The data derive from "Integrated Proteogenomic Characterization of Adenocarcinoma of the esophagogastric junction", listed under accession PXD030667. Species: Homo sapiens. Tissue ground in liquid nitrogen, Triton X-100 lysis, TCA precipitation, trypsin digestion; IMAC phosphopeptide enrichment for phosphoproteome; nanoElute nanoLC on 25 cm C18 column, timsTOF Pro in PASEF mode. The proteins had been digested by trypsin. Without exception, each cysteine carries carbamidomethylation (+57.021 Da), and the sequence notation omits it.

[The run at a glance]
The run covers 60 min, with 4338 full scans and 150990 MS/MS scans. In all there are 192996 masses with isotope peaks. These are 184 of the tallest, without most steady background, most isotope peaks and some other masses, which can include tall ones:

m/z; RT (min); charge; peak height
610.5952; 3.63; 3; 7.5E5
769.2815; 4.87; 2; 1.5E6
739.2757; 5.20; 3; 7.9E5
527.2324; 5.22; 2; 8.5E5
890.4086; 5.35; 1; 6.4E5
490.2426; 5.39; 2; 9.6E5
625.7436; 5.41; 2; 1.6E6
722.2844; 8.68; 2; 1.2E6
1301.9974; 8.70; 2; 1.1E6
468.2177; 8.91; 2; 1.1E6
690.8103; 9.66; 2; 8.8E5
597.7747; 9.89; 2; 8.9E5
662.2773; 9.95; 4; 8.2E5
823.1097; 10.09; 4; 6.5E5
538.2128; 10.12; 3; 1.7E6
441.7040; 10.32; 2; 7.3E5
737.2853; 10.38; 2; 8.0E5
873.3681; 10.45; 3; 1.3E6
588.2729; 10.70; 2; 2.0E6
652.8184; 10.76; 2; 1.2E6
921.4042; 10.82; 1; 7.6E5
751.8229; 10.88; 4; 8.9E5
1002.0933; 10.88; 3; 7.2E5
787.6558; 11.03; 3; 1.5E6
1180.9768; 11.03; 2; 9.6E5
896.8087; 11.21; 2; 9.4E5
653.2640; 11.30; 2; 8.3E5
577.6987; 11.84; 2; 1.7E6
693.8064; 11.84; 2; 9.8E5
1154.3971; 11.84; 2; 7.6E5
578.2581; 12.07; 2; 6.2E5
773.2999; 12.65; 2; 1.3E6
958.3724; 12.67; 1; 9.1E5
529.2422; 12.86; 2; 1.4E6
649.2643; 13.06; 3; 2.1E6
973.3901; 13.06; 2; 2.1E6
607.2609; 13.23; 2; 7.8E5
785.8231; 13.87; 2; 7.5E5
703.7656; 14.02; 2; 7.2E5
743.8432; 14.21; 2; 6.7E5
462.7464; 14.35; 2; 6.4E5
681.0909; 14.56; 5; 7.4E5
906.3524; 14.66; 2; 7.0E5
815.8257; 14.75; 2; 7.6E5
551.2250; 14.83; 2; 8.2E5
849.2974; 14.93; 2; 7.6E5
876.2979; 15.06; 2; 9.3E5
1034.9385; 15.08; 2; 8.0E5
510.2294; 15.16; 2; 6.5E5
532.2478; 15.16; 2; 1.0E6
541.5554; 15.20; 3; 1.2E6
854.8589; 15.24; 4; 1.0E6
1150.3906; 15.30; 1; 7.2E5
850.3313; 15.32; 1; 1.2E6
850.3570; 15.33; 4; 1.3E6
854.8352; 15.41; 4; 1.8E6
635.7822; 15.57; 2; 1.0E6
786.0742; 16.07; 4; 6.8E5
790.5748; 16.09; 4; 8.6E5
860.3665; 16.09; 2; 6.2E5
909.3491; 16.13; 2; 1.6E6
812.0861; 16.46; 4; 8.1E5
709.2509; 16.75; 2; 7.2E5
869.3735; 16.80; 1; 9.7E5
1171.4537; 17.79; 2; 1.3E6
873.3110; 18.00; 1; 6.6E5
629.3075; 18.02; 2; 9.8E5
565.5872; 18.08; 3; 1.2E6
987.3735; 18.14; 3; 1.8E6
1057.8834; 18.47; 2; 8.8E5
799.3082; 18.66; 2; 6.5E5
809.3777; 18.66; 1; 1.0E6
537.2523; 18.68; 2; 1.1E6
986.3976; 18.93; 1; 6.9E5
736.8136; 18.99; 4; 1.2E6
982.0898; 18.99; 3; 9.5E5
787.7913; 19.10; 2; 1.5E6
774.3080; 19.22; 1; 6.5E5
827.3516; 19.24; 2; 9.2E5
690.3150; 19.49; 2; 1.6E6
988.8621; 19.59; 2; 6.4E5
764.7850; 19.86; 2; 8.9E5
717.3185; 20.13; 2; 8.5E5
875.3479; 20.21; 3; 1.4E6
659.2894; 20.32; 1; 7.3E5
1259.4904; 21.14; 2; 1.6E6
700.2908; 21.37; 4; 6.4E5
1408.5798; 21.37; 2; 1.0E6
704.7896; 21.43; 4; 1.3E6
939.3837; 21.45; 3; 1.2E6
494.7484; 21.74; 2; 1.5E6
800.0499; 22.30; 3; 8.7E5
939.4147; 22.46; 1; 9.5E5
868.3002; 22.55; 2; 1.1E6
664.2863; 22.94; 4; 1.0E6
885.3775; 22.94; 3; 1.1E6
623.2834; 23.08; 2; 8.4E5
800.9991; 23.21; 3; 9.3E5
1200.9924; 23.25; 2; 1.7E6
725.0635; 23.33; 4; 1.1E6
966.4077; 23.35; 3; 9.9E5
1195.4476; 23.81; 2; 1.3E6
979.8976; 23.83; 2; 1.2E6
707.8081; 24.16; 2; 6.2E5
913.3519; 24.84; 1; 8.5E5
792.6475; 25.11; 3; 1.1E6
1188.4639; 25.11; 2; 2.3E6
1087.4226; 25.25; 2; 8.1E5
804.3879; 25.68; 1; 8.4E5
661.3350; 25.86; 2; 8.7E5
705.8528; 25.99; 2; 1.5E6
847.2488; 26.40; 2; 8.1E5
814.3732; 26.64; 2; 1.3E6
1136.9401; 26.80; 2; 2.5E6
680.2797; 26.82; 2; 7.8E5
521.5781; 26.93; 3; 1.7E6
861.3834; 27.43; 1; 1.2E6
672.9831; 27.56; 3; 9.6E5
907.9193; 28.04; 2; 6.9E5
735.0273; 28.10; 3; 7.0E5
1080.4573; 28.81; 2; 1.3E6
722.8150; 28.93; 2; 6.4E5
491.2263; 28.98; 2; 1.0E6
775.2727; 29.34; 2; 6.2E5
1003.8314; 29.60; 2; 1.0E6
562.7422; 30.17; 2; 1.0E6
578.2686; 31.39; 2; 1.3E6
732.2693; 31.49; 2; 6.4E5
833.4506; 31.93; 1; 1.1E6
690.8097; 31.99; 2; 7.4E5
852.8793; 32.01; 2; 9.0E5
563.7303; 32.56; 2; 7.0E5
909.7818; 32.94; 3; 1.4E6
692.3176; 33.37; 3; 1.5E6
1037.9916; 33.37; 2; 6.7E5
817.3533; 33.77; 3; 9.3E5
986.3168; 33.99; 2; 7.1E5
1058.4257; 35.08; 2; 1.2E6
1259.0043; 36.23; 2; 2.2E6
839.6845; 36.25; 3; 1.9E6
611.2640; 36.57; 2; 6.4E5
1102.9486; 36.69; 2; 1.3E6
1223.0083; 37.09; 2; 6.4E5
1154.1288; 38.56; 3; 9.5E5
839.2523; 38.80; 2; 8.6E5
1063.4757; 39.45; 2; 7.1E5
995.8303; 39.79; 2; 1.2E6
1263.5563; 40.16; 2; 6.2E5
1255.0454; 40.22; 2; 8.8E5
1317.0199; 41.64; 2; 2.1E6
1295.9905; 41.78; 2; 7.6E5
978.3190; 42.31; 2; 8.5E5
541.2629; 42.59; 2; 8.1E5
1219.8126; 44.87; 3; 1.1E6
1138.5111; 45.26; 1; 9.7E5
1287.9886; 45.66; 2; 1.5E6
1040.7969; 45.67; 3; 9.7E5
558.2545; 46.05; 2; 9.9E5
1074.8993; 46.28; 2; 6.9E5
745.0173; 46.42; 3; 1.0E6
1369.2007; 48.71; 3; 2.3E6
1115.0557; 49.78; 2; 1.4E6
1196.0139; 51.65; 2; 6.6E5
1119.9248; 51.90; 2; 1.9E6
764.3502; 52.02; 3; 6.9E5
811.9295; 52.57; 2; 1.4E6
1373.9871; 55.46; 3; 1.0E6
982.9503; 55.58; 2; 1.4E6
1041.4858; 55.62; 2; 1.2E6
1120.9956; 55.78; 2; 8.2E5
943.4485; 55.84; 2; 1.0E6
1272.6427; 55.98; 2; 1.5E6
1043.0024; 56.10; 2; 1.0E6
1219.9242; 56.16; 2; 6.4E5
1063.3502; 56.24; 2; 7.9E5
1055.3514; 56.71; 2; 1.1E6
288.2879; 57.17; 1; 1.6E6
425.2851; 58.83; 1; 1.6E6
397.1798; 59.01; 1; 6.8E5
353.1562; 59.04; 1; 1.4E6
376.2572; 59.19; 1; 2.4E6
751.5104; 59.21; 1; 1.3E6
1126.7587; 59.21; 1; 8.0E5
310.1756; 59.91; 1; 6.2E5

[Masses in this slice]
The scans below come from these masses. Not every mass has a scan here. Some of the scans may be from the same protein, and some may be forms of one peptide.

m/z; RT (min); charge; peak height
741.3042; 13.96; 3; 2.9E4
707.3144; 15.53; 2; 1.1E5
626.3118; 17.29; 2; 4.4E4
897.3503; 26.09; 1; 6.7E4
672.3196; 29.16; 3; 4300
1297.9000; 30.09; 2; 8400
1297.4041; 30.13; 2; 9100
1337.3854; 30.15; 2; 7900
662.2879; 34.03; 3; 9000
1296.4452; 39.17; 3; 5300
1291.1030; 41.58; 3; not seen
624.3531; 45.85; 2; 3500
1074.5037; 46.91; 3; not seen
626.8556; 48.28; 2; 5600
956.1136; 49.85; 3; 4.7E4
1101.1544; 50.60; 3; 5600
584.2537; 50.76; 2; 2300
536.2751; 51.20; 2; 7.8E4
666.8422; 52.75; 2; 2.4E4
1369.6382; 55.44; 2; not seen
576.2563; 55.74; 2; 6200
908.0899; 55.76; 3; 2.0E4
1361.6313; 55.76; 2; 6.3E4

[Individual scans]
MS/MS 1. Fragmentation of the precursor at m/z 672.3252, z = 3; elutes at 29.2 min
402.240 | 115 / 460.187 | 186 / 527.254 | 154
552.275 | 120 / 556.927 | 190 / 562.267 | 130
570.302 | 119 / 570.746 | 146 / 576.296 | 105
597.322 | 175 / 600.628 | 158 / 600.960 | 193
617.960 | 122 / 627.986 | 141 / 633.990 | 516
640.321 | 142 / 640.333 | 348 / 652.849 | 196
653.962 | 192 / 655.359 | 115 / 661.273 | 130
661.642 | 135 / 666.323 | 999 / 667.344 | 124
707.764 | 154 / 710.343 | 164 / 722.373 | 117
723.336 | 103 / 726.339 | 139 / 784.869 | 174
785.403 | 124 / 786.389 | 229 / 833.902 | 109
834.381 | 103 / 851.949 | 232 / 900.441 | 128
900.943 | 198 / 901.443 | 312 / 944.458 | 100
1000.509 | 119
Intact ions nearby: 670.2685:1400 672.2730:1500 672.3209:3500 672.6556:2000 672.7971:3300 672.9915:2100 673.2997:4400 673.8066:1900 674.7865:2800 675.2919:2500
Ion assignments: none
Candidate sequences: no confident match

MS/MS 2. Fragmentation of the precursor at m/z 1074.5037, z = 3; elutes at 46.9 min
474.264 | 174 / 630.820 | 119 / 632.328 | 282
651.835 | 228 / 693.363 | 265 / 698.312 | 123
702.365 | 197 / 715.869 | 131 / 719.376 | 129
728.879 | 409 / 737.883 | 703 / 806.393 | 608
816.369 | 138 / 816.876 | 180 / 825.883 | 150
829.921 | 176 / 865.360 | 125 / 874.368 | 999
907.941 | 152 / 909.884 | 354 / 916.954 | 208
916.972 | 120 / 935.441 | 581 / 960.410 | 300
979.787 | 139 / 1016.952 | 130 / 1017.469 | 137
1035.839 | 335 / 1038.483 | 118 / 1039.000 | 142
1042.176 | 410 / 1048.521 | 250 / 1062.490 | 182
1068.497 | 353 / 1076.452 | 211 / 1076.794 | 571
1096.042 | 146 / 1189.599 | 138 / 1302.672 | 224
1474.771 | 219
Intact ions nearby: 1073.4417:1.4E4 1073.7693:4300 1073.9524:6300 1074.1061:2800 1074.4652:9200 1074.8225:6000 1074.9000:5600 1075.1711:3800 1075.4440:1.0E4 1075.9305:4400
Ion assignments: 474.264 is y4 | 632.328 is y6 +AS | 806.393 is y8 +SS | 935.441 is y9 +E | 1048.521 is y10 +L | 874.368 is y17++ | 909.884 is y18++ +A | 960.410 is y19++ +T | 1016.952 is y20++ +I | 698.312 is b7 | 1189.599 is b11 | 1302.672 is b12 +I | 651.835 is b12++ | 702.365 is b13++ +T | 1474.771 is b14 +A | 737.883 is b14++ | 829.921 is b16++ +PS | 916.954 is b18++ +SS | 865.360 is y17-H2O++ | 693.363 is b13-H2O++ | 728.879 is b14-H2O++ | 907.941 is b18-H2O++ | 1038.483 is b21-H3PO4++ | 1068.497 is parent-H2O+++
Candidate sequences:
- GTQGPEQQHLLITAPSSSS[+79.9663]SSLESSASALDR (30%)
- GTQGPEQQHLLITAPSSSSSS[+79.9663]LESSASALDR (25%)
- GTQGPEQQHLLITAPSSSSS[+79.9663]SLESSASALDR (25%)
- GTQGPEQQHLLITAPSSS[+79.9663]SSSLESSASALDR (5%)
- none of these (15%)
Protein: Tumor necrosis factor receptor superfamily member 1B (TNFRSF1B, P20333)

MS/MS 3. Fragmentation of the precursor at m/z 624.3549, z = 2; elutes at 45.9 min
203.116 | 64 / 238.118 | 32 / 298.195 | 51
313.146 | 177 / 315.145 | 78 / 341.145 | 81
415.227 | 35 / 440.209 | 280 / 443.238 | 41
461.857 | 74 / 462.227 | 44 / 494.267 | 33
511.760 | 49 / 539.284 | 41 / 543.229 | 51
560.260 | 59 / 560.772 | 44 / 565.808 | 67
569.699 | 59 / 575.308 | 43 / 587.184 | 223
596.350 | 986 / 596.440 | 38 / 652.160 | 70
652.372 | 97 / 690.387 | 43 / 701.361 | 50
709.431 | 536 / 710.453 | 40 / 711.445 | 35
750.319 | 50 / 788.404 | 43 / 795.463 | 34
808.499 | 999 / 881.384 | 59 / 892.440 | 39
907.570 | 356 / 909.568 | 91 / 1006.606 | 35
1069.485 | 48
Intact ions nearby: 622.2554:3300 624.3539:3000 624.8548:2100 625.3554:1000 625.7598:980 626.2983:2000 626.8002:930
Ion assignments: none
Candidate sequences: none found

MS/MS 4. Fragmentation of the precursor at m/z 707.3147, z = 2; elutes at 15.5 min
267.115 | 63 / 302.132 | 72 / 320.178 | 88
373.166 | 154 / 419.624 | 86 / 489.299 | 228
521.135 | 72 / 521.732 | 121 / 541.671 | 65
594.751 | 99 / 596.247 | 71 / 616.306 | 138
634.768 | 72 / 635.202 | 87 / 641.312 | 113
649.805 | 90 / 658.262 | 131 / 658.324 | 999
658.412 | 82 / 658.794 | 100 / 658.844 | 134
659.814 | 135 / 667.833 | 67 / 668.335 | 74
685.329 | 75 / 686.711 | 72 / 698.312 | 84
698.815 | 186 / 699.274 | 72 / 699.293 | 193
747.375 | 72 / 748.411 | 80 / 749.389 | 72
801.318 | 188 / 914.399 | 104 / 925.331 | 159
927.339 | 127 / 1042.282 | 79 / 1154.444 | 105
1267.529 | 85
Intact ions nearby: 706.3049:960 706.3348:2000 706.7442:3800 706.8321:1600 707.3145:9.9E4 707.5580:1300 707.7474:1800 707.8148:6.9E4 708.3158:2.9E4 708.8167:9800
Ion assignments: 489.299 is y4 | 747.375 is y6 +EE | 925.331 is b7 | 1154.444 is b9 +TQ | 1267.529 is b10 +I | 658.324 is parent-H3PO4++ | 698.312 is parent-H2O++ | 698.815 is parent-NH3++
Candidate sequences:
- VRES[+79.9663]DEETQIK (90%)
Protein: Apolipoprotein B-100 (APOB, P04114)

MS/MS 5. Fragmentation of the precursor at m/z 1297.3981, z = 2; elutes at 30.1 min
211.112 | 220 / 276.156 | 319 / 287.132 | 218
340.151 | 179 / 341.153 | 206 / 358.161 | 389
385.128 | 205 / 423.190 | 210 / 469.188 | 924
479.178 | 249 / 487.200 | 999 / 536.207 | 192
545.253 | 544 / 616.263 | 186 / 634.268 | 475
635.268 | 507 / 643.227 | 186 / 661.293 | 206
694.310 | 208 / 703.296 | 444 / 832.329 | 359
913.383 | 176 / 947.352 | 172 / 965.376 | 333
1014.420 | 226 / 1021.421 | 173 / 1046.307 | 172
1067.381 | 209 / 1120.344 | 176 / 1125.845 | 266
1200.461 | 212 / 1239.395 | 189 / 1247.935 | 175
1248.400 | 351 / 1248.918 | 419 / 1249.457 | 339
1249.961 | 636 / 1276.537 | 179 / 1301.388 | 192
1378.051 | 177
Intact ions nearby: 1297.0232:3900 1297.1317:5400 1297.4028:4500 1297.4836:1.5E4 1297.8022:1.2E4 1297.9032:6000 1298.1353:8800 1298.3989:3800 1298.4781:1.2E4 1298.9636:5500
Ion assignments: 276.156 is y2 +EK | 643.227 is y5 +S[+79.9663]EA | 358.161 is b3 +EVE | 487.200 is b4 +E | 634.268 is b5 +F | 965.376 is b8 +SED | 545.253 is y5-H3PO4 | 1301.388 is y11-H3PO4 | 211.112 is b2-H2O | 340.151 is b3-H2O | 469.188 is b4-H2O | 616.263 is b5-H2O | 703.296 is b6-H2O | 832.329 is b7-H2O | 947.352 is b8-H2O | 1248.400 is parent-H3PO4++ | 479.178 is int FSED
Candidate sequences:
- EVEEFSEDDDEDDS[+79.9663]DDS[+79.9663]EAEK (85%)
- EVEEFS[+79.9663]EDDDEDDSDDS[+79.9663]EAEK (5%)
Protein: WW domain-binding protein 11 (WBP11, Q9Y2W2)

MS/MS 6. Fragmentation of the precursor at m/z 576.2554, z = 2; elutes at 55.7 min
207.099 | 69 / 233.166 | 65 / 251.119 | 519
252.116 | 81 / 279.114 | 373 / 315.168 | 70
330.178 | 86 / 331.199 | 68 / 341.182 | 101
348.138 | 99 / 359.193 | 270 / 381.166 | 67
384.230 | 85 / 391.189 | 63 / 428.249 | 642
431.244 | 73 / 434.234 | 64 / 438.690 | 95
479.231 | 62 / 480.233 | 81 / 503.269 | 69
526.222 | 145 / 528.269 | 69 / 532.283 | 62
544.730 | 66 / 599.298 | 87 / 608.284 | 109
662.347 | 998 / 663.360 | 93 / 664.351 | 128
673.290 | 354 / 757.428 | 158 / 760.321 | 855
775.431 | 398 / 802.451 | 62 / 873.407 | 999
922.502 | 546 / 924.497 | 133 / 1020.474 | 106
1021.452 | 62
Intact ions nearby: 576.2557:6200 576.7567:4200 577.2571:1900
Ion assignments: 526.222 is y4 | 673.290 is y5 +F | 760.321 is y6 +S | 873.407 is y7 +L | 1020.474 is y8 +F | 279.114 is b2 +MF | 479.231 is b4 +LS | 331.199 is y3-H3PO4 | 428.249 is y4-H3PO4 | 662.347 is y6-H3PO4 | 775.431 is y7-H3PO4 | 922.502 is y8-H3PO4 | 608.284 is b5-H2O | 251.119 is a2
Candidate sequences:
- MFLSFPT[+79.9663]TK (55%)
- MFLSFPTT[+79.9663]K (45%)
Protein: Hemoglobin subunit alpha (HBA1, P69905) (or a close relative)

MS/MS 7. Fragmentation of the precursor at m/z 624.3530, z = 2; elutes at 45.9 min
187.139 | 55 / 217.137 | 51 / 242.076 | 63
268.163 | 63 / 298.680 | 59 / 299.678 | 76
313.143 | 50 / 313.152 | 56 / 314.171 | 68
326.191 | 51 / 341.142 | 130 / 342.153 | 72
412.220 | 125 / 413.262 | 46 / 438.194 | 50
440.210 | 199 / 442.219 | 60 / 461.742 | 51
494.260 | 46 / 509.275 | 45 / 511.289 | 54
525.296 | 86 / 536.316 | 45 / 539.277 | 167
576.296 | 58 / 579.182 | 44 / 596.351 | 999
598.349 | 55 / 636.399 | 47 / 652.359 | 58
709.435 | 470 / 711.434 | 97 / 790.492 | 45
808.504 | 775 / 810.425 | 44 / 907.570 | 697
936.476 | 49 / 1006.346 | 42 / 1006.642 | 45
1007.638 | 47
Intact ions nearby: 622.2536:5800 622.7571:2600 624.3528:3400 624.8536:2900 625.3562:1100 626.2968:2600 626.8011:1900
Ion assignments: none
Candidate sequences: unidentified

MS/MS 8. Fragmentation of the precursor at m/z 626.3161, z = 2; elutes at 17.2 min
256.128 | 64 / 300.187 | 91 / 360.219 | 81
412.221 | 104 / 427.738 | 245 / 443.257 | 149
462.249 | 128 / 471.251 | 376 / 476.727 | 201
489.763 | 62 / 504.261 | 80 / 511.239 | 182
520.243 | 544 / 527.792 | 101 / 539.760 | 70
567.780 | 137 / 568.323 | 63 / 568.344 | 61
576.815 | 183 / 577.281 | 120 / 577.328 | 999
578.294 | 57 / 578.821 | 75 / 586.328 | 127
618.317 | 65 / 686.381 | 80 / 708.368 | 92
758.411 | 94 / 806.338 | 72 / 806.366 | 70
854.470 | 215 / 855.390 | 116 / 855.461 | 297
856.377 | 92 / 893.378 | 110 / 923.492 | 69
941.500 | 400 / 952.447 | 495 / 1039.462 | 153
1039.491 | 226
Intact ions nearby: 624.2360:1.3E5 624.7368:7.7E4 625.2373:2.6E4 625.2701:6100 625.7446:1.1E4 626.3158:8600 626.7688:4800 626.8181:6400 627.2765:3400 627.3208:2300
Ion assignments: 360.219 is y3 +NVK | 855.390 is y7 | 952.447 is y8 +P | 476.727 is y8++ | 1039.491 is y9 +S | 520.243 is y9++ | 300.187 is b3 +VLS | 443.257 is y4-H3PO4 | 686.381 is y6-H3PO4 | 854.470 is y8-H3PO4 | 427.738 is y8-H3PO4++ | 941.500 is y9-H3PO4 | 471.251 is y9-H3PO4++ | 511.239 is y9-H2O++ | 527.792 is y10-H3PO4++ | 567.780 is y10-H2O++ | 577.328 is parent-H3PO4++ | 256.128 is int SPA | 412.221 is int PADK
Candidate sequences:
- VLSPADKT[+79.9663]NVK (99%)
Protein: Hemoglobin subunit alpha (HBA1, P69905) (or a close relative)

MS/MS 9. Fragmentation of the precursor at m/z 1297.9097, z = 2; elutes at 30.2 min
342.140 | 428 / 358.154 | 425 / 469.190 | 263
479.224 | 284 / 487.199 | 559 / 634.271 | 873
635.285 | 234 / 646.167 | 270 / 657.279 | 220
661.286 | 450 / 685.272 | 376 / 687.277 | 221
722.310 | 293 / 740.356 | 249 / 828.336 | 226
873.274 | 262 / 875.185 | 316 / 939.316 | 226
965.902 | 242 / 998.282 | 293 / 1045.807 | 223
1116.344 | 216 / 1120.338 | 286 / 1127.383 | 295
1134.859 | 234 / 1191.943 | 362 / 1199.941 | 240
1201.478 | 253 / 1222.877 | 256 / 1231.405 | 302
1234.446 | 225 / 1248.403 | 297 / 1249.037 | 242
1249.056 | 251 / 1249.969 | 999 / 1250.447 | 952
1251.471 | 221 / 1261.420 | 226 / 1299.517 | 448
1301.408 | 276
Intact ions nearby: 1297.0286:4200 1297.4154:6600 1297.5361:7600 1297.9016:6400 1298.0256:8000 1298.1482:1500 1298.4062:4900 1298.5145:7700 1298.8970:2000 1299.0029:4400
Ion assignments: 873.274 is y7 | 358.154 is b3 +EVE | 487.199 is b4 +E | 634.271 is b5 +F | 1301.408 is y11-H3PO4 | 1045.807 is y17-NH3++ | 469.190 is b4-H2O | 1248.403 is parent-H3PO4++
Candidate sequences:
- EVEEFSEDDDEDDS[+79.9663]DDS[+79.9663]EAEK via the M+1 peak (65%)
- EVEEFS[+79.9663]EDDDEDDSDDS[+79.9663]EAEK via the M+1 peak (5%)
- none of these (30%)
Protein: WW domain-binding protein 11 (WBP11, Q9Y2W2), if the peptide is right

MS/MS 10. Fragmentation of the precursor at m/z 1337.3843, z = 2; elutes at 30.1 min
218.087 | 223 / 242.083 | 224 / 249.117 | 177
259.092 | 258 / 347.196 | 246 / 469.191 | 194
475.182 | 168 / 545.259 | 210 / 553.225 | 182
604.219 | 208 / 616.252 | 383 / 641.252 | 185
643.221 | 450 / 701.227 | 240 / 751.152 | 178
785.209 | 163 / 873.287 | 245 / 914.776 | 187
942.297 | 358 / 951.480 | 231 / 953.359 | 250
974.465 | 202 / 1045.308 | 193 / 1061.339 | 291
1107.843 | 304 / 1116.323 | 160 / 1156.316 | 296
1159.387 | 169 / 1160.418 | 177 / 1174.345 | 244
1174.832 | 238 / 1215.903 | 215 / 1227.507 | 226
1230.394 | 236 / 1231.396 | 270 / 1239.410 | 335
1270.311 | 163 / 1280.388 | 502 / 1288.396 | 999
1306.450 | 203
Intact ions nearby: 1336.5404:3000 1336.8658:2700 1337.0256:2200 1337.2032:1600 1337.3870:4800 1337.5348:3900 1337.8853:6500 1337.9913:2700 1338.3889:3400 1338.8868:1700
Ion assignments: 347.196 is y3 +AEK | 643.221 is y5 +S[+79.9663]E | 873.287 is y7 +DD | 545.259 is y5-H3PO4 | 942.297 is y8-H3PO4 | 1045.308 is y17-H3PO4++ | 1174.345 is y19-H3PO4++ | 469.191 is b4-H2O | 616.252 is b5-H2O | 1306.450 is b11-H3PO4 | 1288.396 is parent-H3PO4++
Candidate sequences:
- EVEEFS[+79.9663]EDDDEDDS[+79.9663]DDS[+79.9663]EAEK (65%)
- none of these (35%)
Protein: WW domain-binding protein 11 (WBP11, Q9Y2W2), if the peptide is right

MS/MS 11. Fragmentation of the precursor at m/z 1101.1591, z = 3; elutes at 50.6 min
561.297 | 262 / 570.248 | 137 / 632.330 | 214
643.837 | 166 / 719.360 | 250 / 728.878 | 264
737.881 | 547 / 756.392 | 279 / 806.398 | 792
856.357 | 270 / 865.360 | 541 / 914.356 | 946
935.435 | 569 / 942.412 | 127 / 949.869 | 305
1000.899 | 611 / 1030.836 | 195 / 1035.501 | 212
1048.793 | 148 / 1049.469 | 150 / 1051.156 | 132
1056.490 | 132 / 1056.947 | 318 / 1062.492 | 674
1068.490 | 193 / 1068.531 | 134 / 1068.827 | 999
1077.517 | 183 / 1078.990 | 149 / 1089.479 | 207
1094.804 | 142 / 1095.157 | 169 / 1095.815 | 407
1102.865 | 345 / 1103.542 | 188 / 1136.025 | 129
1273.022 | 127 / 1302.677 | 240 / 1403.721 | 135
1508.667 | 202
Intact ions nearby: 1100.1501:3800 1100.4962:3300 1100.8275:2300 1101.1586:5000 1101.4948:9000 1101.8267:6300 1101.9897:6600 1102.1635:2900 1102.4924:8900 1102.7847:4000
Ion assignments: 561.297 is y5 | 632.330 is y6 +A | 719.360 is y7 +S | 806.398 is y8 +S | 935.435 is y9 +E | 914.356 is y17++ | 949.869 is y18++ +A | 1056.947 is y20++ +IT | 570.248 is b6 | 1302.677 is b12 | 1403.721 is b13 +T | 737.881 is b14++ +A | 865.360 is y17-H3PO4++ | 728.878 is b14-H2O++ | 1068.490 is parent-H3PO4+++ | 1095.157 is parent-H2O+++
Candidate sequences:
- GTQGPEQQHLLITAPSSSSS[+79.9663]S[+79.9663]LESSASALDR (15%)
- GTQGPEQQHLLITAPSSSS[+79.9663]S[+79.9663]SLESSASALDR (10%)
- GTQGPEQQHLLITAPSSSS[+79.9663]SS[+79.9663]LESSASALDR (10%)
- GTQGPEQQHLLITAPSSS[+79.9663]SSS[+79.9663]LESSASALDR (10%)
- none of these (55%)
Protein: Tumor necrosis factor receptor superfamily member 1B (TNFRSF1B, P20333), if the peptide is right

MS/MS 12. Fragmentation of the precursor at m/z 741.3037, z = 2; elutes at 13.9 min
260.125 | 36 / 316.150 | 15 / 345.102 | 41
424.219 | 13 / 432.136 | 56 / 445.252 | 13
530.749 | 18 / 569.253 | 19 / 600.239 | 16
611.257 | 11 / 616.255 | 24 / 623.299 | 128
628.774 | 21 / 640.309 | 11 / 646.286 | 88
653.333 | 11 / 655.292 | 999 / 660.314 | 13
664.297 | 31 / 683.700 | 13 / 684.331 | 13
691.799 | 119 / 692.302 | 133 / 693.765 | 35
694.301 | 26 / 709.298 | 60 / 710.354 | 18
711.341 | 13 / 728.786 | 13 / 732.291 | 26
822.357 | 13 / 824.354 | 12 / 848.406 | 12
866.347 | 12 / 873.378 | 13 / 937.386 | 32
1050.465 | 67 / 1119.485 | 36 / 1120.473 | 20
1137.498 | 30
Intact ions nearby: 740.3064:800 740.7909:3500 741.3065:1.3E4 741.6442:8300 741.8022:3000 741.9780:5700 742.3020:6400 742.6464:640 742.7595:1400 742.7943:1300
Ion assignments: none
Candidate sequences: none found

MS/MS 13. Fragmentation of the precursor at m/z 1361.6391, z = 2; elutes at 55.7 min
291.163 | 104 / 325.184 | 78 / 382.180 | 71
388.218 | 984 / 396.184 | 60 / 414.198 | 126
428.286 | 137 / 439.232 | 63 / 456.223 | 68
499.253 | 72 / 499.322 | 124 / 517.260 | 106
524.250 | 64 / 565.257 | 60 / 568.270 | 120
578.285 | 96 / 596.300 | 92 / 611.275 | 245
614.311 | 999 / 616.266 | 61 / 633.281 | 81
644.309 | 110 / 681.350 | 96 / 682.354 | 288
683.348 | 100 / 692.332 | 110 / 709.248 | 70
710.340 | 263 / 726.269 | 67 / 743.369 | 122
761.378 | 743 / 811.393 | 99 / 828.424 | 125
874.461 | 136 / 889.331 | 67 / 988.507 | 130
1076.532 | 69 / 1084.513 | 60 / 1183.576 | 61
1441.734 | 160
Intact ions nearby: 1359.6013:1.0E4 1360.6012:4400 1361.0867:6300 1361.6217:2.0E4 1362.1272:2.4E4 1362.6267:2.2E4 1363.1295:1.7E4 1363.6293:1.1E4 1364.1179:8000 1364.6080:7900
Ion assignments: 291.163 is y3 +GSK | 388.218 is y4 +P | 517.260 is y5 +E | 614.311 is y6 +P | 761.378 is y7 +F | 874.461 is y8 +L | 988.507 is y9 +N | 1441.734 is y13 | 743.369 is b8 | 499.253 is y5-H2O | 596.300 is y6-H2O | 325.184 is b4-H2O | 456.223 is b5-H2O | 1084.513 is b13-H3PO4 | 1183.576 is b14-H3PO4 | 414.198 is int PTAGS | 568.270 is int PENLN | 681.350 is int PENLNL
Candidate sequences:
- VVGSMPTAGSAGS[+79.9663]VPENLNLFPEPGSK (55%)
- VVGSMPTAGS[+79.9663]AGSVPENLNLFPEPGSK (20%)
- VVGS[+79.9663]MPTAGSAGSVPENLNLFPEPGSK (5%)
- none of these (20%)
Protein: Stromal membrane-associated protein 2 (SMAP2, Q8WU79)

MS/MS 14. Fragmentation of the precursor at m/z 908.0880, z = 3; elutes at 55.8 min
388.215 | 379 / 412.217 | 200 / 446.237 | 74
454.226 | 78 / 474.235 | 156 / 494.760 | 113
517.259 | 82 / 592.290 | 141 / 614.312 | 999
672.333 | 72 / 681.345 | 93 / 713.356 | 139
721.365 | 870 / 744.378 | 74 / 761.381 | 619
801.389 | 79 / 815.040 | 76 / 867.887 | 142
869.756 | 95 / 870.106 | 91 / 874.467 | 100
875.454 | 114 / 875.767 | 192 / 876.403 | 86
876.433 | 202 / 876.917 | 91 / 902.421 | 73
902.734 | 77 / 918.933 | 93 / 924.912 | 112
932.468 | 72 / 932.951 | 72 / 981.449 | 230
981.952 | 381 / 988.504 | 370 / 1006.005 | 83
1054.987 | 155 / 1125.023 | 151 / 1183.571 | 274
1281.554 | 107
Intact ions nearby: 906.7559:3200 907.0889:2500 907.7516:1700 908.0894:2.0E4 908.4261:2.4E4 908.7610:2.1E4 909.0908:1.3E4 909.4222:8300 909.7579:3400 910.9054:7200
Ion assignments: 388.215 is y4 | 517.259 is y5 +E | 614.312 is y6 +P | 761.381 is y7 +F | 874.467 is y8 +L | 988.504 is y9 +N | 494.760 is y9++ | 721.365 is y13++ | 1125.023 is y22++ | 474.235 is b5 | 672.333 is b7 +PT | 1281.554 is b14 | 981.449 is y19-H2O++ | 981.952 is y19-NH3++ | 1183.571 is b14-H3PO4 | 902.421 is parent-NH3+++ | 454.226 is int PENL
Candidate sequences:
- VVGSMPTAGS[+79.9663]AGSVPENLNLFPEPGSK (65%)
- VVGSMPTAGSAGS[+79.9663]VPENLNLFPEPGSK (20%)
- VVGSMPT[+79.9663]AGSAGSVPENLNLFPEPGSK (5%)
Protein: Stromal membrane-associated protein 2 (SMAP2, Q8WU79)

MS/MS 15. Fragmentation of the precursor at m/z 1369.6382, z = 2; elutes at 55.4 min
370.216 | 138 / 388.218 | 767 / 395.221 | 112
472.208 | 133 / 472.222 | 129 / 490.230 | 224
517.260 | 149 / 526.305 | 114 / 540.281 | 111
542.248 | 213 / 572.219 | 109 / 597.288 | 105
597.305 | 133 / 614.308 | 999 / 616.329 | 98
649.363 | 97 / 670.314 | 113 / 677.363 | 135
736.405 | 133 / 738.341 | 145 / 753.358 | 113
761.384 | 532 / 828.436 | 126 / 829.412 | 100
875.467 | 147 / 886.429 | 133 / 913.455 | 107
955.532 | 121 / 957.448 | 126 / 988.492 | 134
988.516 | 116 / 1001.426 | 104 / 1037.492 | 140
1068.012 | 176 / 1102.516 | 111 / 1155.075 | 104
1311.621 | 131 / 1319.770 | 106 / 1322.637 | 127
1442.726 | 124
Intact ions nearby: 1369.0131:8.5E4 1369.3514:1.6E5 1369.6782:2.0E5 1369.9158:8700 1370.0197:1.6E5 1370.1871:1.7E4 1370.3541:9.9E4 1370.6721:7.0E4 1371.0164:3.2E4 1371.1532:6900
Ion assignments: 388.218 is y4 | 517.260 is y5 +E | 614.308 is y6 +P | 761.384 is y7 +F | 988.516 is y9 +NL | 490.230 is b5 | 370.216 is y4-H2O | 597.288 is y6-NH3 | 472.222 is b5-H2O | 670.314 is b7-H2O
Candidate sequences:
- VVGSM[+15.9949]PTAGSAGS[+79.9663]VPENLNLFPEPGSK (35%)
- VVGSM[+15.9949]PTAGS[+79.9663]AGSVPENLNLFPEPGSK (20%)
- VVGSM[+15.9949]PT[+79.9663]AGSAGSVPENLNLFPEPGSK (5%)
- none of these (40%)
Protein: Stromal membrane-associated protein 2 (SMAP2, Q8WU79), if the peptide is right

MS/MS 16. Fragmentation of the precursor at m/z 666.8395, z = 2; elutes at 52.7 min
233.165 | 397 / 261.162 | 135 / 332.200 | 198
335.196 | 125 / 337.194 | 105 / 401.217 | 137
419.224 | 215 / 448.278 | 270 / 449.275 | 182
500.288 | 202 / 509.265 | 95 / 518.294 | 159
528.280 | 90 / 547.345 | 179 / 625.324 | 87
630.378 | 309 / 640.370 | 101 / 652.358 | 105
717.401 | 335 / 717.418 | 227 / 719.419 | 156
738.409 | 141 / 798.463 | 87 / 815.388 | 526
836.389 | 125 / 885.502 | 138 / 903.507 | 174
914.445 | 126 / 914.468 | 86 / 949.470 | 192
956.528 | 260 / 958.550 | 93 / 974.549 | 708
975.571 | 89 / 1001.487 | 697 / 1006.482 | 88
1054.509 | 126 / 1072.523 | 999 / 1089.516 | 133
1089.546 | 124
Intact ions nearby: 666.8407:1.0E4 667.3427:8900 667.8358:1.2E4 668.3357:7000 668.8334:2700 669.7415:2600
Ion assignments: 335.196 is y3 +TSK | 448.278 is y4 +L | 547.345 is y5 +V | 815.388 is y7 +ST[+79.9663] | 914.468 is y8 +V | 1001.487 is y9 +S | 1072.523 is y10 +A | 261.162 is b2 +FL | 332.200 is b3 +A | 419.224 is b4 +S | 518.294 is b5 +V | 630.378 is y6-H3PO4 | 717.418 is y7-H3PO4 | 903.507 is y9-H3PO4 | 974.549 is y10-H3PO4 | 1054.509 is y10-H2O | 401.217 is b4-H2O | 500.288 is b5-H2O | 233.165 is a2
Candidate sequences:
- FLASVST[+79.9663]VLTSK (75%)
- FLASVS[+79.9663]TVLTSK (25%)
Protein: Hemoglobin subunit alpha (HBA1, P69905) (or a close relative)

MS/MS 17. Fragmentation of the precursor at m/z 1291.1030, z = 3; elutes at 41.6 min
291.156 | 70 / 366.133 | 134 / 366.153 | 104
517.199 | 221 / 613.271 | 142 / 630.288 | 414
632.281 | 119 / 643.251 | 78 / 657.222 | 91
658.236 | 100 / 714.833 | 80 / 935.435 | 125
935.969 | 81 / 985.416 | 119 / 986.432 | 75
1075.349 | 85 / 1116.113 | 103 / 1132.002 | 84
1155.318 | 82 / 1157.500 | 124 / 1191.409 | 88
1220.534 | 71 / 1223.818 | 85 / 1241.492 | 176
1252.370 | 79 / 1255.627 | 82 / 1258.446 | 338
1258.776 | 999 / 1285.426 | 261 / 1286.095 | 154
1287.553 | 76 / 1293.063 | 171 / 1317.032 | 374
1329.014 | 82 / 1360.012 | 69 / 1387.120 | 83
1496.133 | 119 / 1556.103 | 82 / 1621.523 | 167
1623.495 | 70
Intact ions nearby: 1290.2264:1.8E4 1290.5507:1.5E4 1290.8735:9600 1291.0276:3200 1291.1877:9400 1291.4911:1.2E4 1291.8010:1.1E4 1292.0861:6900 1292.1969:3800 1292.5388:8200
Ion assignments: 1155.318 is y9 | 1621.523 is y26++ | 517.199 is b5 | 630.288 is b6 +I | 985.416 is b9 +PEE | 613.271 is b6-NH3 | 1258.446 is parent-H3PO4+++ | 1285.426 is parent-NH3+++ | 1258.776 is parent-H3PO4+++ iso1
Candidate sequences:
- MAGQEIPEEGREVEEFS[+79.9663]EDDDEDDS[+79.9663]DDS[+79.9663]EAEK (40%)
- none of these (60%)
Protein: WW domain-binding protein 11 (WBP11, Q9Y2W2), if the peptide is right

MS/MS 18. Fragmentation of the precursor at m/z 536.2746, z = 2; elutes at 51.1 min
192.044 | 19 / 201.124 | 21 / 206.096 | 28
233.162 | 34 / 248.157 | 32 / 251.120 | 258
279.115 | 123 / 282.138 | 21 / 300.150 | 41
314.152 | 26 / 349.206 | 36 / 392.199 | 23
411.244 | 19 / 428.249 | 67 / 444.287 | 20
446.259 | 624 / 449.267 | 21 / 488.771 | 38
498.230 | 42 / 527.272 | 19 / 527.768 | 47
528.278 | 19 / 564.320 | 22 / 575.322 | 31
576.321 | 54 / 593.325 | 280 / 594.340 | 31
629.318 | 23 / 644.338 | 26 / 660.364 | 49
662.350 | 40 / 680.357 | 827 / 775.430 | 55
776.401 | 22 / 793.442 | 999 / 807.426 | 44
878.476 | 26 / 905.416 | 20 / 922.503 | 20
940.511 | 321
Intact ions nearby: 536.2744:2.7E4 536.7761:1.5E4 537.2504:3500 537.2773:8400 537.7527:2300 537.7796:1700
Ion assignments: 248.157 is y2 +TK | 349.206 is y3 +T | 446.259 is y4 +P | 593.325 is y5 +F | 680.357 is y6 +S | 793.442 is y7 +L | 940.511 is y8 +F | 279.115 is b2 +MF | 392.199 is b3 +L | 428.249 is y4-H2O | 575.322 is y5-H2O | 662.350 is y6-H2O | 775.430 is y7-H2O | 922.503 is y8-H2O | 251.120 is a2 | 527.272 is parent-H2O++ | 527.768 is parent-NH3++ | 201.124 is int LS
Candidate sequences:
- MFLSFPTTK (99%)
Protein: Hemoglobin subunit alpha (HBA1, P69905) (or a close relative)

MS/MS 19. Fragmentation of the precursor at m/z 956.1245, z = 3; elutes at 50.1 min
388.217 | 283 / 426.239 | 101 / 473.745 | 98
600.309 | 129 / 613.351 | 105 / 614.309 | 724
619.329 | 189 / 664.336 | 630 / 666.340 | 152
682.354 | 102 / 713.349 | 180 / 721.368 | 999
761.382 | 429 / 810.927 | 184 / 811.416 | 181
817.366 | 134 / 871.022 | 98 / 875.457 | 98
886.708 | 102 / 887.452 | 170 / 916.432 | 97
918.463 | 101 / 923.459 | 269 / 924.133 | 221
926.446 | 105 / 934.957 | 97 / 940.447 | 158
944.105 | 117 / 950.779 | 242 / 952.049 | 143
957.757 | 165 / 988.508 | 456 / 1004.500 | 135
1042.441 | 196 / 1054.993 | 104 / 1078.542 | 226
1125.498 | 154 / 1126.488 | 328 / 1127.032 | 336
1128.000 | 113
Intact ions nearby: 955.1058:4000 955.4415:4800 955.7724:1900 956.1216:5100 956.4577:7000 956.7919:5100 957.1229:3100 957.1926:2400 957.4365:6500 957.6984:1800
Ion assignments: 388.217 is y4 | 614.309 is y6 +PE | 761.382 is y7 +F | 988.508 is y9 +NL | 721.368 is y13++ | 1127.032 is b22++ | 664.336 is b15-H3PO4++ | 817.366 is b17-H2O++ | 1004.500 is b21-H3PO4++ | 923.459 is parent-H3PO4+++
Candidate sequences:
- KVVGSM[+15.9949]PTAGS[+79.9663]AGSVPENLNLFPEPGSK (20%)
- KVVGSM[+15.9949]PTAGSAGS[+79.9663]VPENLNLFPEPGSK (20%)
- KVVGS[+79.9663]M[+15.9949]PTAGSAGSVPENLNLFPEPGSK (15%)
- none of these (45%)
Protein: Stromal membrane-associated protein 2 (SMAP2, Q8WU79), if the peptide is right

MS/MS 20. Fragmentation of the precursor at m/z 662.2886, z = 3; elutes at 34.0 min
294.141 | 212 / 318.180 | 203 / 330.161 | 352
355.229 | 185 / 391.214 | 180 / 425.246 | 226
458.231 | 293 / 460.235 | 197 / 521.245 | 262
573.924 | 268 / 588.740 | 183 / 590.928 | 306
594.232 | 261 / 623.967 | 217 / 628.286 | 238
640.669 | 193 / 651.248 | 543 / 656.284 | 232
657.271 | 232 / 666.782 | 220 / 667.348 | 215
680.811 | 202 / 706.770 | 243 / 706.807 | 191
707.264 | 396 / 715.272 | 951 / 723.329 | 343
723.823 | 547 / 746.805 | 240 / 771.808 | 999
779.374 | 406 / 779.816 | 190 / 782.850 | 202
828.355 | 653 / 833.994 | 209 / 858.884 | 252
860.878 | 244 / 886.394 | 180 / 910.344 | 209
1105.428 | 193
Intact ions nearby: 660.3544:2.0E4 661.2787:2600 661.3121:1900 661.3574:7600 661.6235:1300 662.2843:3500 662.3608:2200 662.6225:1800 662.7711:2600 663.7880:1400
Ion assignments: 458.231 is y4 | 651.248 is y11++ | 715.272 is y12++ +Q | 771.808 is y13++ +L | 828.355 is y14++ +L | 330.161 is b3 +ESL | 680.811 is b12++ | 886.394 is y8-H3PO4 | 706.770 is y12-NH3++ | 779.374 is y14-H3PO4++ | 425.246 is b4-H2O | 667.348 is b6-NH3 | 656.284 is parent-H2O+++ | 355.229 is int LLQ
Candidate sequences:
- ESLLLQDSDCKAS[+79.9663]PEGR (85%)
- none of these (15%)
Protein: ETS domain-containing protein Elk-3 (ELK3, P41970)

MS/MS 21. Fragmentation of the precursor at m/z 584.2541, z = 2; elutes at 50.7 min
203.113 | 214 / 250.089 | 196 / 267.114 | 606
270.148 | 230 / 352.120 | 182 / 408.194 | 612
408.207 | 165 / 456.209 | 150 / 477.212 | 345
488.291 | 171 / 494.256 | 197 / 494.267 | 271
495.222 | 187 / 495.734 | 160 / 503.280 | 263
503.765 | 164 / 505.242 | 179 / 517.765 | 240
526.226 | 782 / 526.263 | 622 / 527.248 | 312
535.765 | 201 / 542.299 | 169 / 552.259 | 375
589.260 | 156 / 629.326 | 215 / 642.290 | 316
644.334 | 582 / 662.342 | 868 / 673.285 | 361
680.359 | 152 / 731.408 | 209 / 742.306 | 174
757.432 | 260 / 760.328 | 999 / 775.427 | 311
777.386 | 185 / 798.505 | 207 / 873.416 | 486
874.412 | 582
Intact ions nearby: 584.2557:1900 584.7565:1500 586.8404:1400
Ion assignments: 526.226 is y4 | 673.285 is y5 +F | 760.328 is y6 +S | 873.416 is y7 +L | 408.194 is b3 +M[+15.9949]FL | 495.222 is b4 +S | 642.290 is b5 +F | 662.342 is y6-H3PO4 | 742.306 is y6-H2O | 775.427 is y7-H3PO4 | 477.212 is b4-H2O | 267.114 is a2 | 552.259 is parent-CH4SO++
Candidate sequences:
- M[+15.9949]FLSFPTT[+79.9663]K (55%)
- M[+15.9949]FLSFPT[+79.9663]TK (45%)
Protein: Hemoglobin subunit alpha (HBA1, P69905) (or a close relative)

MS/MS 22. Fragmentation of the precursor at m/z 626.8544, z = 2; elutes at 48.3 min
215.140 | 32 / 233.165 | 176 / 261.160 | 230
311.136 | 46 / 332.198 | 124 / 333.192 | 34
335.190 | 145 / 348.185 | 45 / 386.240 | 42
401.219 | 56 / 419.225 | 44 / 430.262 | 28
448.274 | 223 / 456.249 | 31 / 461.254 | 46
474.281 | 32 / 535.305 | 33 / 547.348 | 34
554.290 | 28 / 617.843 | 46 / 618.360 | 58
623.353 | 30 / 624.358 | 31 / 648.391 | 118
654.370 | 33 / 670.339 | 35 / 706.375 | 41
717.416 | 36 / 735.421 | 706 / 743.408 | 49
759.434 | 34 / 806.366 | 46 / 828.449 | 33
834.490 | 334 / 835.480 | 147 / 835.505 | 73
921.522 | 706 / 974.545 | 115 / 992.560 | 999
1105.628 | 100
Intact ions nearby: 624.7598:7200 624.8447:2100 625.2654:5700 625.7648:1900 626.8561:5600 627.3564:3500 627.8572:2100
Ion assignments: 335.190 is y3 +TSK | 448.274 is y4 +L | 547.348 is y5 +V | 648.391 is y6 +T | 735.421 is y7 +S | 834.490 is y8 +V | 921.522 is y9 +S | 992.560 is y10 +A | 1105.628 is y11 +L | 261.160 is b2 +FL | 332.198 is b3 +A | 419.225 is b4 +S | 706.375 is b7 +VST | 430.262 is y4-H2O | 717.416 is y7-H2O | 974.545 is y10-H2O | 401.219 is b4-H2O | 233.165 is a2 | 215.140 is int LT
Candidate sequences:
- FLASVSTVLTSK (99%)
Protein: Hemoglobin subunit alpha (HBA1, P69905) (or a close relative)

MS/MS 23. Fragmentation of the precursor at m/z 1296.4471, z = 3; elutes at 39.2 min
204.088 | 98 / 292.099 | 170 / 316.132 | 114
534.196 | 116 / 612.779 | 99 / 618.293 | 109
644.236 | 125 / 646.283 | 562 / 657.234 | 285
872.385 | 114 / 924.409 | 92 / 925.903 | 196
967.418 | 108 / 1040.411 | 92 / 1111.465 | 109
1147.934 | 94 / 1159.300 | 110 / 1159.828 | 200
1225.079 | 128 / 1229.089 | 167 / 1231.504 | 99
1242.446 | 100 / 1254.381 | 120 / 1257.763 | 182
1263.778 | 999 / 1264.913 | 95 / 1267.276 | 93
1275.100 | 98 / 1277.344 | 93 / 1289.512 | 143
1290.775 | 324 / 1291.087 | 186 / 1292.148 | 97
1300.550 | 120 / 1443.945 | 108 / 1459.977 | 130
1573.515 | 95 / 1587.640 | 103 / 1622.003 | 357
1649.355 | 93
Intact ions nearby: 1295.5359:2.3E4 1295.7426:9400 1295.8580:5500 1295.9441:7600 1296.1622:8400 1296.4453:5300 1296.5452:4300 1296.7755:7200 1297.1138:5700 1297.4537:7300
Ion assignments: 1443.945 is y23++ | 646.283 is b6 | 872.385 is b8 +PE | 924.409 is b16++ | 618.293 is a6 | 1263.778 is parent-H3PO4+++ | 1275.100 is parent-CH4SO+++ | 1290.775 is parent-NH3+++
Candidate sequences:
- M[+15.9949]AGQEIPEEGREVEEFS[+79.9663]EDDDEDDS[+79.9663]DDS[+79.9663]EAEK (40%)
- none of these (60%)
Protein: WW domain-binding protein 11 (WBP11, Q9Y2W2), if the peptide is right

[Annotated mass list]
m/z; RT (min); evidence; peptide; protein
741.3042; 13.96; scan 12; unassigned; -
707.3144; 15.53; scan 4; VRES[+79.9663]DEETQIK; APOB
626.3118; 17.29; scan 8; VLSPADKT[+79.9663]NVK; HBA1 (or a close relative)
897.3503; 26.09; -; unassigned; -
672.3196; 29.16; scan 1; unassigned; -
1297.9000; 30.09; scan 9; EVEEFSEDDDEDDS[+79.9663]DDS[+79.9663]EAEK via the M+1 peak (uncertain); WBP11, if the peptide is right
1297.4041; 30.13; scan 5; EVEEFSEDDDEDDS[+79.9663]DDS[+79.9663]EAEK (site uncertain); WBP11
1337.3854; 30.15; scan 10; EVEEFS[+79.9663]EDDDEDDS[+79.9663]DDS[+79.9663]EAEK (uncertain); WBP11, if the peptide is right
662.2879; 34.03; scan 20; ESLLLQDSDCKAS[+79.9663]PEGR; ELK3
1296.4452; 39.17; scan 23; M[+15.9949]AGQEIPEEGREVEEFS[+79.9663]EDDDEDDS[+79.9663]DDS[+79.9663]EAEK (only a guess); WBP11, if the peptide is right
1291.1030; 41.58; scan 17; MAGQEIPEEGREVEEFS[+79.9663]EDDDEDDS[+79.9663]DDS[+79.9663]EAEK (only a guess); WBP11, if the peptide is right
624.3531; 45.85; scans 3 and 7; unassigned; -
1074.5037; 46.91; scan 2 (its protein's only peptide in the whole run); GTQGPEQQHLLITAPSSSS[+79.9663]SSLESSASALDR (site uncertain); TNFRSF1B (rests on one peptide)
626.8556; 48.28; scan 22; FLASVSTVLTSK; HBA1 (or a close relative)
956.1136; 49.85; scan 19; KVVGSM[+15.9949]PTAGS[+79.9663]AGSVPENLNLFPEPGSK (only a guess); SMAP2, if the peptide is right
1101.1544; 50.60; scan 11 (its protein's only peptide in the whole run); GTQGPEQQHLLITAPSSSSS[+79.9663]S[+79.9663]LESSASALDR (only a guess); TNFRSF1B, if the peptide is right (rests on one peptide)
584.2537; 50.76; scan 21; M[+15.9949]FLSFPTT[+79.9663]K (site uncertain); HBA1 (or a close relative)
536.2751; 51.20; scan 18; MFLSFPTTK; HBA1 (or a close relative)
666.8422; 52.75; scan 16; FLASVST[+79.9663]VLTSK (site uncertain); HBA1 (or a close relative)
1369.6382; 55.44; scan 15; VVGSM[+15.9949]PTAGSAGS[+79.9663]VPENLNLFPEPGSK (only a guess); SMAP2, if the peptide is right
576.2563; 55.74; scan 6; MFLSFPT[+79.9663]TK (site uncertain); HBA1 (or a close relative)
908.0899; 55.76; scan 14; VVGSMPTAGS[+79.9663]AGSVPENLNLFPEPGSK (site uncertain); SMAP2
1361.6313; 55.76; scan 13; VVGSMPTAGSAGS[+79.9663]VPENLNLFPEPGSK (site uncertain); SMAP2

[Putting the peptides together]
- Scans 6, 8, 16, 18, 21 and 22: 3 peptides of Hemoglobin subunit alpha (HBA1, P69905). These scans cover residues 2-12, 33-41 and 129-140 of its 142 residues.